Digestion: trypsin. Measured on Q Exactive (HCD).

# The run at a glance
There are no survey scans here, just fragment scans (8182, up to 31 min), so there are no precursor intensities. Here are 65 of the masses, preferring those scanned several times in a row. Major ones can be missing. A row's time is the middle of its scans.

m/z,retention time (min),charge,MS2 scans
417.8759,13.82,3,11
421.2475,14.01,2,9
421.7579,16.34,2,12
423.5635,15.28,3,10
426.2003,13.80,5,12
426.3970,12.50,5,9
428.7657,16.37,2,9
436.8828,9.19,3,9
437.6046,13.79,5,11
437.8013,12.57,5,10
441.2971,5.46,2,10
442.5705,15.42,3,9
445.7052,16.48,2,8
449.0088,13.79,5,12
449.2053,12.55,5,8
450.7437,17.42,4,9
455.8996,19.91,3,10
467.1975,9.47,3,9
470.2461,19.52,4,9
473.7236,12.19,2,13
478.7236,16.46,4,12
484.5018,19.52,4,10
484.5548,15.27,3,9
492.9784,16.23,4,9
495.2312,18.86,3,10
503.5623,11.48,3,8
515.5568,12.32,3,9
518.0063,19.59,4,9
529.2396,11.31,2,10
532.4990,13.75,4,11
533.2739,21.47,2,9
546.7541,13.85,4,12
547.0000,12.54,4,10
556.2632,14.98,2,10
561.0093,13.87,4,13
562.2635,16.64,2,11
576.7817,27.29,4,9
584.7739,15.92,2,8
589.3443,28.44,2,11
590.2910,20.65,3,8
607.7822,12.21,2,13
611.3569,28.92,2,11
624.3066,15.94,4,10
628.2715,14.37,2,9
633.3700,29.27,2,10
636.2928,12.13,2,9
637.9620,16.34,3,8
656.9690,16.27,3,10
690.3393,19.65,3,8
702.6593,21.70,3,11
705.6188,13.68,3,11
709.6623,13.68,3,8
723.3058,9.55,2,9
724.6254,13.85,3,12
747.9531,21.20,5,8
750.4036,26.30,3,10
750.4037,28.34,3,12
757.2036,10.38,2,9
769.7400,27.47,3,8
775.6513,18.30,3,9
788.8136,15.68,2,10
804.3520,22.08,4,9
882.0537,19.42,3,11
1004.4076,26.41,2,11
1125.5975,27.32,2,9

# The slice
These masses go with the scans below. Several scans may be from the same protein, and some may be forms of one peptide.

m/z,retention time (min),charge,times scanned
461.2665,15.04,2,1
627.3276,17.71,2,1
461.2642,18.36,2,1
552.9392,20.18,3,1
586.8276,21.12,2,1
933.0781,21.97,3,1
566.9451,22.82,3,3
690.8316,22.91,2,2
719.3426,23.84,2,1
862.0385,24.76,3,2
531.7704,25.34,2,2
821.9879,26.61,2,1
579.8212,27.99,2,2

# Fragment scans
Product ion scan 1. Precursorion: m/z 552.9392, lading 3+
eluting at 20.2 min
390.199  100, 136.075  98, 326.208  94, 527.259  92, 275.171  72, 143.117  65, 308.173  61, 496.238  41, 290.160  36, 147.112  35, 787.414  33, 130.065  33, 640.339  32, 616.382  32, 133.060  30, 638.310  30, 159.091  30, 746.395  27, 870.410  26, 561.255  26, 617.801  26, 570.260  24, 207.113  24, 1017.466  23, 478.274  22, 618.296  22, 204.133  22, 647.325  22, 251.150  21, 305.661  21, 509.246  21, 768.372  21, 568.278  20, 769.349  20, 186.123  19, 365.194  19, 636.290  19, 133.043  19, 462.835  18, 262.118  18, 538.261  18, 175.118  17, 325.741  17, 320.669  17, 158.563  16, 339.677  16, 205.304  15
Putative peptide: GLHGIC[+57.0215]MTFLHN[+0.9840]AGK - near certain, 99%
Matched peaks:
mz,ion
390.199,y4
527.259,y5
275.171,y3
143.117,a2
308.173,b3
496.238,y13³⁺
290.160,b3-H2O
147.112,y1
787.414,y7
640.339,y6
638.310,b6
870.410,b8
1017.466,b9
478.274,b5
204.133,y2
251.150,int. LH
769.349,b7
186.123,y2-H2O
365.194,b4
133.043,imm. C(cam)
320.669,y6²⁺

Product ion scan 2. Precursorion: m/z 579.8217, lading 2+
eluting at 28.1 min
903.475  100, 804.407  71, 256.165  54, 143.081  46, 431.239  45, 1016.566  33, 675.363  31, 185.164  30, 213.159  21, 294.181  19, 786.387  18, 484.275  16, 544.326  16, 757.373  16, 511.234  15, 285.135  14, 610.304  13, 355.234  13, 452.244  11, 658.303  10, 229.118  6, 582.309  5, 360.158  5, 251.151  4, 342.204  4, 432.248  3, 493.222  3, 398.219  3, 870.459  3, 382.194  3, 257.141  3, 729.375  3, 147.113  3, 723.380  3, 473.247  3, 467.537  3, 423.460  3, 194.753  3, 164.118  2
Putative peptide: [+43.0058]-VIVEMIHFK - very likely, 90%
Matched peaks:
mz,ion
903.475,y7
804.407,y6
256.165,b2
143.081,b1
431.239,y3
1016.566,y8
675.363,y5
185.164,int. IV-CO
213.159,int. IV
294.181,y2
484.275,b4
544.326,y4
511.234,int. EMIH
285.135,int. HF
355.234,b3
452.244,y7²⁺
229.118,int. VE
360.158,int. VEM
251.151,int. IH
342.204,int. IVE
398.219,int. IHF
382.194,int. MIH
257.141,int. HF-CO
147.113,y1

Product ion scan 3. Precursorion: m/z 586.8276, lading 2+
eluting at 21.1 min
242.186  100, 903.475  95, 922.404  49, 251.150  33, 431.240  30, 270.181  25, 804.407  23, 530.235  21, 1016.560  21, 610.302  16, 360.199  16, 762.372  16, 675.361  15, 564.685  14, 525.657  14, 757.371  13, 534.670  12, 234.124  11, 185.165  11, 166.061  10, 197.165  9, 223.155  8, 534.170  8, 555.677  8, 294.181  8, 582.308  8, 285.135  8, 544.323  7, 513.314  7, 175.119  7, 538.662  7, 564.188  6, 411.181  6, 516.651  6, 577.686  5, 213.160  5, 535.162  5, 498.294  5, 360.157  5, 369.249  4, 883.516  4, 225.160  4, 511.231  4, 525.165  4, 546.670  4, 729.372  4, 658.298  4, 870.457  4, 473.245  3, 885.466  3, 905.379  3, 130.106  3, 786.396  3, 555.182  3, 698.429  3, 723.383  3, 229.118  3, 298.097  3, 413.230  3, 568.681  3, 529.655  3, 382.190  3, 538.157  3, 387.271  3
Compared with scan 2, the neutral mass is about 14.01 Da heavier. Recurring here: scan 2's y2, y3, y4, y5, y6, y7 and y8. Moved by the same mass: scan 2's b2 to 270.181, b3 to 369.249, b4 to 498.294.
Putative peptide: [+57.0215]-VIVEMIHFK - very likely, 85%
Matched peaks:
mz,ion
242.186,a2
903.475,y7
251.150,int. IH
431.240,y3
270.181,b2
804.407,y6
1016.560,y8
675.361,y5
185.165,int. IV-CO
223.155,int. IH-CO
294.181,y2
285.135,int. HF
544.323,y4
213.160,int. IV
498.294,b4
360.157,int. VEM
369.249,b3
511.231,int. EMIH
473.245,int. IVEM
885.466,y7-H2O
786.396,y6-H2O
229.118,int. VE
413.230,y3-H2O
382.190,int. MIH

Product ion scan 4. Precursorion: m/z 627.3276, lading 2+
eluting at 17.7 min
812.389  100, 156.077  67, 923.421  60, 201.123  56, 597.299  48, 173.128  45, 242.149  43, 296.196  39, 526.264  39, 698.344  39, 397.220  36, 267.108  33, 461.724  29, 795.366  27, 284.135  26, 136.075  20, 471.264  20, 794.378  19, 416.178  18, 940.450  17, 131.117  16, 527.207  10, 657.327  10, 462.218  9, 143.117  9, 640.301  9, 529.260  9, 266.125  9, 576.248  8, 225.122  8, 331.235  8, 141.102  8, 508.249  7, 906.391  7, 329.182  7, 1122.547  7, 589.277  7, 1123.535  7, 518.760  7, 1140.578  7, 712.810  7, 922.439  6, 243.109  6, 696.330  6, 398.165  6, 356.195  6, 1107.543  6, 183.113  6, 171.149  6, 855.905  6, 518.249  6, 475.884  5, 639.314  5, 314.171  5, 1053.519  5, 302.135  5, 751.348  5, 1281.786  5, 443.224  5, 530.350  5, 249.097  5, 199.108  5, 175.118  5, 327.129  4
Putative peptide: LSLQNTAEIQH - near certain, 99%
Matched peaks:
mz,ion
812.389,y7
156.077,y1
923.421,y8-NH3
201.123,b2
597.299,y5
173.128,a2
242.149,int. LQ
296.196,b3-H2O
526.264,y4
698.344,y6
397.220,y3
267.108,y2-NH3
461.724,y8-H2O²⁺
795.366,y7-NH3
284.135,y2
794.378,y7-H2O
416.178,int. NTAE
940.450,y8
462.218,y8-NH3²⁺
266.125,y2-H2O
508.249,y4-H2O
329.182,int. SLQ
1122.547,y10-H2O
1123.535,y10-NH3
518.760,y9-NH3²⁺
1140.578,y10
922.439,y8-H2O
243.109,int. QN
356.195,int. LQN
183.113,b2-H2O
314.171,int. AEI
1053.519,y9
302.135,int. TAE
443.224,int. SLQN

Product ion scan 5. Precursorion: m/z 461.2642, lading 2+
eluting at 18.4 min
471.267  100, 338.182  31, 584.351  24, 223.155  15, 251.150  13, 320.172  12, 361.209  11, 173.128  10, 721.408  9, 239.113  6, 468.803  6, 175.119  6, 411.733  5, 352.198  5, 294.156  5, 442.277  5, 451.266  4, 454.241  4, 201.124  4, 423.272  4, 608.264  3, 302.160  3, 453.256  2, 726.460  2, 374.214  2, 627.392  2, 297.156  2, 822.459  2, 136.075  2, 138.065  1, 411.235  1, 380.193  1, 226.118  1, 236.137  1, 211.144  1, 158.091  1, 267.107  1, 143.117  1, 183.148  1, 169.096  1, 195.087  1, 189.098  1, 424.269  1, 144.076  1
Putative peptide: VTHIPAGAR - very likely, 90%
Source protein: ADAMTS-like protein 2 (Adamtsl2, Q7TSK7)
Matched peaks:
mz,ion
471.267,y5
338.182,b3
584.351,y6
223.155,int. HI-CO
251.150,int. HI
320.172,b3-H2O
361.209,y7²⁺
173.128,a2
721.408,y7
239.113,int. TH
175.119,y1
411.733,y8²⁺
352.198,int. THI
451.266,b4
454.241,y5-NH3
201.124,b2
423.272,a4
374.214,y4
297.156,int. PAGA
822.459,y8
226.118,int. PAG
236.137,y5²⁺
211.144,int. IP
158.091,y1-NH3
183.148,int. IP-CO
169.096,int. PA

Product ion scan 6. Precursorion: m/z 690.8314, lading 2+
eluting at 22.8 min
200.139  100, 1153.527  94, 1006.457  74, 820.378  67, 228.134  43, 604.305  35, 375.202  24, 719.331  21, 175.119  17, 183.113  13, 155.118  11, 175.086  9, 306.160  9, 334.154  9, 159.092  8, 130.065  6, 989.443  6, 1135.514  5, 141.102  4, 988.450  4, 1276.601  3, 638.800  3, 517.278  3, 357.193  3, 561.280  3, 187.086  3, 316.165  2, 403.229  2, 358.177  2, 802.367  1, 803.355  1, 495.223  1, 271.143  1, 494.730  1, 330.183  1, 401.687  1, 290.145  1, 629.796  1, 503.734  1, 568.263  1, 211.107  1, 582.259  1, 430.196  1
Putative peptide: NIFWTDSNLDR - near certain, 99%
Matched peaks:
mz,ion
200.139,a2
1153.527,y9
1006.457,y8
820.378,y7
228.134,b2
604.305,y5
375.202,b3
719.331,y6
175.119,y1
306.160,int. FW-CO
334.154,int. FW
159.092,imm. W
1135.514,y9-H2O
988.450,y8-H2O
517.278,y4
357.193,b3-H2O
561.280,b4
403.229,y3
358.177,b3-NH3
802.367,y7-H2O
803.355,y7-NH3
495.223,y8-NH3²⁺
494.730,y8-H2O²⁺
401.687,y7-H2O²⁺
290.145,y2
503.734,y8²⁺
568.263,y9-H2O²⁺
211.107,b2-NH3
430.196,int. DSNL

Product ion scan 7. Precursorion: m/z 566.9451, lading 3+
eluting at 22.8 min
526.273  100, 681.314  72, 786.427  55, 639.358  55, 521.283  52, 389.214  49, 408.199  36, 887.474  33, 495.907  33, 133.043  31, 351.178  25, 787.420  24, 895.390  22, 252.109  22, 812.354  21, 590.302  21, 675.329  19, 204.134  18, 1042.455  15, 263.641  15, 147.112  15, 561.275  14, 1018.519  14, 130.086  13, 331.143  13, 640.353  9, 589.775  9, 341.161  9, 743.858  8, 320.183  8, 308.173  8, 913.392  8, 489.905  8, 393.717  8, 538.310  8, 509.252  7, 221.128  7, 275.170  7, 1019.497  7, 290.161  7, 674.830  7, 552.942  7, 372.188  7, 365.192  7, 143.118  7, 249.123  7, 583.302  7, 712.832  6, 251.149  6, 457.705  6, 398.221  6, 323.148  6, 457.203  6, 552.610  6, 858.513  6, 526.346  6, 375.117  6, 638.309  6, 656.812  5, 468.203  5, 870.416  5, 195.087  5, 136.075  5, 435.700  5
Compared with scan 1, this peptide measures about 42.02 Da heavier. Shared peaks include scan 1's y1, y2 and y3.
Putative peptide: [+43.0058]-GLHGIC[+57.0215]MTFLHNAGK - very likely, 85%
Matched peaks:
mz,ion
526.273,y5
681.314,b6
786.427,y7
639.358,y6
521.283,b5
389.214,y4
408.199,b4
887.474,y8
495.907,y13³⁺
133.043,imm. C(cam)
351.178,b3
895.390,b8-H2O
252.109,int. HN
812.354,b7
204.134,y2
1042.455,b9-H2O
263.641,y5²⁺
147.112,y1
561.275,p-NH3³⁺
1018.519,y9
130.086,y1-NH3
331.143,int. GIC[+57.0215]
589.775,y10²⁺
341.161,b6²⁺
320.183,y6²⁺
308.173,int. LHG
913.392,b8
393.717,y7²⁺
509.252,y5-NH3
221.128,int. TF-CO
275.170,y3
674.830,y12²⁺
372.188,y4-NH3
365.192,int. LHN
249.123,int. TF
712.832,b12²⁺
251.149,int. LH
457.705,b8²⁺ iso1
398.221,int. FLH
323.148,int. HNA
457.203,b8²⁺
468.203,int. HGIC[+57.0215]
195.087,int. HG

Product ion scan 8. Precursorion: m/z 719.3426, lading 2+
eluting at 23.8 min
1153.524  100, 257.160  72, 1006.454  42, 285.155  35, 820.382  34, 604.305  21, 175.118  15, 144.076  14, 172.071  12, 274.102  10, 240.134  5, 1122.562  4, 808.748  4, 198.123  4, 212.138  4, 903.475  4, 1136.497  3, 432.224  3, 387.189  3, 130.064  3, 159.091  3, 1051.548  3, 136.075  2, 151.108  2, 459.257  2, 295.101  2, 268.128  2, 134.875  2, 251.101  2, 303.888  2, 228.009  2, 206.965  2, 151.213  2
Compared with scan 6, this peptide measures about 57.02 Da heavier. Recurring here: scan 6's y1, y5, y7, y8 and y9. Moved by the same mass: scan 6's b2 to 285.155, b3 to 432.224.
Putative peptide: [+57.0215]-NIFWTDSNLDR - likely, 80%
Matched peaks:
mz,ion
1153.524,y9
257.160,a2
1006.454,y8
285.155,b2
820.382,y7
604.305,y5
175.118,y1
144.076,a1
172.071,b1
1136.497,y9-NH3
432.224,b3
159.091,imm. W
268.128,b2-NH3

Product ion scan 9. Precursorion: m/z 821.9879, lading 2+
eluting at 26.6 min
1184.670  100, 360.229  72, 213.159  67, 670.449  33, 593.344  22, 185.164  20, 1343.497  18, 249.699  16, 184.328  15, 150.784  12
Putative peptide: IVFVPGC[+57.0215]SIPLTIVK - very likely, 85%
Matched peaks:
mz,ion
1184.670,y11
360.229,b3
213.159,b2
670.449,y6
185.164,a2

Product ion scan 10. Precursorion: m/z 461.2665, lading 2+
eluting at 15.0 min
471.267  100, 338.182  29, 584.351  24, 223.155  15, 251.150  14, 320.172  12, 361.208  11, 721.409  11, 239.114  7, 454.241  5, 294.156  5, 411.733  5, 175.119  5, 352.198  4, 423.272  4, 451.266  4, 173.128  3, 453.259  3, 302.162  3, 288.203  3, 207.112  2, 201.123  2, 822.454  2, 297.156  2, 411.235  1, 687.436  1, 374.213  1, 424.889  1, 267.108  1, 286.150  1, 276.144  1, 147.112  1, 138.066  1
Same precursor as scan 5, but 3 min earlier. The peaks in common include scan 5's y1, y4, y5, y6, y7, y7²⁺, y8 and y8²⁺.
Putative peptide: VTHIPAGAR - near certain, 99%
Source protein: ADAMTS-like protein 2 (Adamtsl2, Q7TSK7)
Matched peaks:
mz,ion
471.267,y5
338.182,b3
584.351,y6
223.155,int. HI-CO
251.150,int. HI
320.172,b3-H2O
361.208,y7²⁺
721.409,y7
239.114,int. TH
454.241,y5-NH3
411.733,y8²⁺
175.119,y1
352.198,int. THI
423.272,a4
451.266,b4
173.128,a2
201.123,b2
822.454,y8
297.156,int. PAGA
374.213,y4
286.150,y3-NH3

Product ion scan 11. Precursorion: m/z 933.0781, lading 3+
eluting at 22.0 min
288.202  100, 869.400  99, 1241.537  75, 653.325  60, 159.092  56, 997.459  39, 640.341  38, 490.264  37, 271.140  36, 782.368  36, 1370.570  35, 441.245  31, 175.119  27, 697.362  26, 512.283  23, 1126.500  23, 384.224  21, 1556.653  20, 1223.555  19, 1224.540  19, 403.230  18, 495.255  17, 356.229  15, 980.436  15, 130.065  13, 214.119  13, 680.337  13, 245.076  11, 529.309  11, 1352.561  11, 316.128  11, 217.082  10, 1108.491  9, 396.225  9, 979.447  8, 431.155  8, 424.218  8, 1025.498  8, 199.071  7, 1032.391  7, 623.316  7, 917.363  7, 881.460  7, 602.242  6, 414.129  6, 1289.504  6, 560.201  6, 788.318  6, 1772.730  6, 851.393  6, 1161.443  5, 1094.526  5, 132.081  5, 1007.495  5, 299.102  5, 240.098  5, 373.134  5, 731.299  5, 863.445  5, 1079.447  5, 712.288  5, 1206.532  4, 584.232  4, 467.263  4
Putative peptide: [+57.0215]-VGGLGAQGPSGSSEWEDEQSEYSDIR - likely, 65%
Matched peaks:
mz,ion
288.202,y2
869.400,y7
1241.537,y10
653.325,y5
159.092,imm. W
997.459,y8
640.341,b7
490.264,y4
271.140,b3
782.368,y6
1370.570,y11
441.245,b5
175.119,y1
697.362,b8
512.283,b6
1126.500,y9
384.224,b4
1556.653,y12
1223.555,b14-H2O
1224.540,b14-NH3
403.230,y3
356.229,a4
980.436,y8-NH3
214.119,b2
680.337,b8-NH3
245.076,int. ED
1352.561,y11-H2O
316.128,int. EW
217.082,int. SE
1108.491,y9-H2O
979.447,y8-H2O
431.155,int. WED
1025.498,b12
199.071,int. SE-H2O
623.316,b7-NH3
560.201,int. EWED
1772.730,y14
851.393,y7-H2O
1094.526,b13-H2O
1007.495,b12-H2O
373.134,int. DEQ
863.445,b10-H2O
1079.447,y19²⁺

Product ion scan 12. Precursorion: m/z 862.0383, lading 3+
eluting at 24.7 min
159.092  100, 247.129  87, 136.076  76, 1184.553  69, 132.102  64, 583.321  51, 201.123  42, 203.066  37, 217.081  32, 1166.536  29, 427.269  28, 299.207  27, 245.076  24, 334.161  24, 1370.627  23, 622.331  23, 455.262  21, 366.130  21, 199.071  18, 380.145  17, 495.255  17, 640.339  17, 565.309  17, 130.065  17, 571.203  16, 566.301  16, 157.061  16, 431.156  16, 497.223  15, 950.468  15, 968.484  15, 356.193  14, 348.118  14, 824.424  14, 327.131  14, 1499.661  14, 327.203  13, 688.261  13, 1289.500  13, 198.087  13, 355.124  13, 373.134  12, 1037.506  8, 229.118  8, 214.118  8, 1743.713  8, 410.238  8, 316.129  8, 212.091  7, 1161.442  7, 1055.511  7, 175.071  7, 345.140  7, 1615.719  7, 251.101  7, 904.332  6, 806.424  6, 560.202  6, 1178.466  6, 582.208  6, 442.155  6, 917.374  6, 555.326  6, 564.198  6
Putative peptide: VGGLGAQGPSGSSEWEDEQSEYSDI - near certain, 99%
Matched peaks:
mz,ion
159.092,imm. W
247.129,y2
136.076,imm. Y
1184.553,b14
132.102,y1
583.321,b7
203.066,int. SD
217.081,int. SE
1166.536,b14-H2O
427.269,a6
299.207,a4
245.076,int. ED
334.161,y3
1370.627,b15
622.331,b8-H2O
455.262,b6
366.130,int. YSD
199.071,int. SE-H2O
380.145,int. SEY
640.339,b8
565.309,b7-H2O
566.301,b7-NH3
157.061,int. SS-H2O
431.156,int. WED
497.223,y4
950.468,b12-H2O
968.484,b12
348.118,int. YSD-H2O
824.424,b10
327.131,int. EQS-H2O
1499.661,b16
327.203,b4
355.124,int. DEQ-H2O
373.134,int. DEQ
1037.506,b13-H2O
229.118,y2-H2O
214.118,b3
316.129,int. EW
1055.511,b13
175.071,int. SS
345.140,int. EQS
251.101,int. YS
806.424,b10-H2O
560.202,int. EWED
555.326,a7

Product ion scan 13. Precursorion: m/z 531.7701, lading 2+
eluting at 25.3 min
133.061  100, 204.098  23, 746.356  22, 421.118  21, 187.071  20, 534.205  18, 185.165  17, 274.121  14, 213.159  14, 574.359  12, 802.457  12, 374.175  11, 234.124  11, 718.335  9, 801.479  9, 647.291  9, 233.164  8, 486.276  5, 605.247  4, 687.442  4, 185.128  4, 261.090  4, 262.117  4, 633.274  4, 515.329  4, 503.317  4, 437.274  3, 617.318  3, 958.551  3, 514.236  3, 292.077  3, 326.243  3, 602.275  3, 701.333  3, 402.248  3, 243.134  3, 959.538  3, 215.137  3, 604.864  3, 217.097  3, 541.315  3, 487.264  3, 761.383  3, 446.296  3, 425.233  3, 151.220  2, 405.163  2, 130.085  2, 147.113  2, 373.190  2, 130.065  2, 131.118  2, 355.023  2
Putative peptide: LVLC[+57.0215]MELAN - near certain, 99%
Source protein: ADAMTS-like protein 2 (Adamtsl2, Q7TSK7)
Matched peaks:
mz,ion
133.061,y1
204.098,y2
746.356,b6
421.118,int. C[+57.0215]ME
187.071,y2-NH3
534.205,int. LC[+57.0215]ME
185.165,a2
274.121,int. LC[+57.0215]
213.159,b2
374.175,int. MEL
486.276,b4
185.128,int. LA
261.090,int. ME
617.318,b5
292.077,int. C[+57.0215]M
326.243,b3
243.134,int. EL
215.137,int. EL-CO
405.163,int. LC[+57.0215]M
373.190,int. VLC[+57.0215]

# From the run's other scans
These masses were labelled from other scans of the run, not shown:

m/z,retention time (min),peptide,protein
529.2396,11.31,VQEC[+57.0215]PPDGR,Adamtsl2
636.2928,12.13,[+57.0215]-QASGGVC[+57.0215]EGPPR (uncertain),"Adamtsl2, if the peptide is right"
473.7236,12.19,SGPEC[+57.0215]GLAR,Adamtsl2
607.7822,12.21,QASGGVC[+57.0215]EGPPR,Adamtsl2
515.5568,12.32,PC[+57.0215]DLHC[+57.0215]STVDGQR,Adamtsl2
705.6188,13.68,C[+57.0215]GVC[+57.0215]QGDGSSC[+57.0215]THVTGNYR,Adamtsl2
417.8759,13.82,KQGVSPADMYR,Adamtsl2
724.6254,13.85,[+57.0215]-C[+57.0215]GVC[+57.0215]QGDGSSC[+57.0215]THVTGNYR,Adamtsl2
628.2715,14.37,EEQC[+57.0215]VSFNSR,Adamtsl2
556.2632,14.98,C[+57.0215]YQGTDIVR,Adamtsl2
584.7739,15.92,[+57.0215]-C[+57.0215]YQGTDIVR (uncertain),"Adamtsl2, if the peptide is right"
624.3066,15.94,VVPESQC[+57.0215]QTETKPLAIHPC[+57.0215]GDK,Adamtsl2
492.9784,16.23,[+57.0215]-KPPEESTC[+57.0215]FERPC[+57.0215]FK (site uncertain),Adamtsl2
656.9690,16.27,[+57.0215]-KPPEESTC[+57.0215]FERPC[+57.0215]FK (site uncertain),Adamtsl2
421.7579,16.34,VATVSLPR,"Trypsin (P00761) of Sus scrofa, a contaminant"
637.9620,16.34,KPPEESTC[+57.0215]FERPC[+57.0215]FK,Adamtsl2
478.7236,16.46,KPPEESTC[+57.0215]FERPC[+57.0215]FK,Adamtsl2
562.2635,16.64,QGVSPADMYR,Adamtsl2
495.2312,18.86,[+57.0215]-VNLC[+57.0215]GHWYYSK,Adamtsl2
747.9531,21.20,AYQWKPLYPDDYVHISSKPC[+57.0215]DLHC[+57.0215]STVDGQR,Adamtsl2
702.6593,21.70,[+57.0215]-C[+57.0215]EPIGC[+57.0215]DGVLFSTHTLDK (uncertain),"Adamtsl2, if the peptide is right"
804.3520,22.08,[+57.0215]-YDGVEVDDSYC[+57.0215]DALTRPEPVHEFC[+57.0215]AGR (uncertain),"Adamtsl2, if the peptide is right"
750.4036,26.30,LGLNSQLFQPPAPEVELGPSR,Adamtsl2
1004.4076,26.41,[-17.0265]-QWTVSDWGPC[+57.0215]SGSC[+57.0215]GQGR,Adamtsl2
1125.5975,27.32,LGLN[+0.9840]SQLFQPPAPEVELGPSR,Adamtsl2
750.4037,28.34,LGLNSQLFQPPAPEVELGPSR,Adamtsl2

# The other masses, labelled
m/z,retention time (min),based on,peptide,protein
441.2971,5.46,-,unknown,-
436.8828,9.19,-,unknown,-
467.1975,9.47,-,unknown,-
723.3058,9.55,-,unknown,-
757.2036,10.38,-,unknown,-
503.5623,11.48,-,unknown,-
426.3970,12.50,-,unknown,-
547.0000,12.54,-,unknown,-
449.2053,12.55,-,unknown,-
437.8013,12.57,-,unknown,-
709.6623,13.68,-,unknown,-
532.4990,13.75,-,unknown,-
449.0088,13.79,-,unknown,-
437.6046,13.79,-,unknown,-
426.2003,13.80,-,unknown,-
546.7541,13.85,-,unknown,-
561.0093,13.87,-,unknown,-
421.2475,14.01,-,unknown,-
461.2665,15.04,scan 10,VTHIPAGAR,Adamtsl2
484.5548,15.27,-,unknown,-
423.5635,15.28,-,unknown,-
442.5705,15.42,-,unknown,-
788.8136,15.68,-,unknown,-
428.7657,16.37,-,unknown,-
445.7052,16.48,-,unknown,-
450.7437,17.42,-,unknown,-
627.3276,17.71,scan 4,LSLQNTAEIQH,-
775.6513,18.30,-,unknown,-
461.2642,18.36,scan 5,VTHIPAGAR,Adamtsl2
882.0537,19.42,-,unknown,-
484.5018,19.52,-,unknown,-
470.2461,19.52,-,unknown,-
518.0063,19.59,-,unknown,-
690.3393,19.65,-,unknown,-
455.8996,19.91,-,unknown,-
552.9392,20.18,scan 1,GLHGIC[+57.0215]MTFLHN[+0.9840]AGK,-
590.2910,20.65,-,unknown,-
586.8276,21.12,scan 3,[+57.0215]-VIVEMIHFK,-
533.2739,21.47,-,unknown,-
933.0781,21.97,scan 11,[+57.0215]-VGGLGAQGPSGSSEWEDEQSEYSDIR (uncertain),-
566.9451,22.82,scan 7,[+43.0058]-GLHGIC[+57.0215]MTFLHNAGK,-
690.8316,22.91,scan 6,NIFWTDSNLDR,-
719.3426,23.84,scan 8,[+57.0215]-NIFWTDSNLDR (uncertain),-
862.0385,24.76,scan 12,VGGLGAQGPSGSSEWEDEQSEYSDI,-
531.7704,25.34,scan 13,LVLC[+57.0215]MELAN,Adamtsl2
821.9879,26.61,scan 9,IVFVPGC[+57.0215]SIPLTIVK,-
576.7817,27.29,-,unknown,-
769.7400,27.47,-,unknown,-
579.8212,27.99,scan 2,[+43.0058]-VIVEMIHFK,-
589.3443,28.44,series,"probably a PEG-type polymer or detergent, one of a series 44.026 Da apart in neutral mass",-
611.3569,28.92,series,"probably a PEG-type polymer or detergent, one of a series 44.026 Da apart in neutral mass",-
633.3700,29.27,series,"probably a PEG-type polymer or detergent, one of a series 44.026 Da apart in neutral mass",-

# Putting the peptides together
- Scans 5, 10 and 13: 2 peptides of ADAMTS-like protein 2 (Adamtsl2, Q7TSK7). These scans cover residues 232-240 and 824-832 of its 957 residues.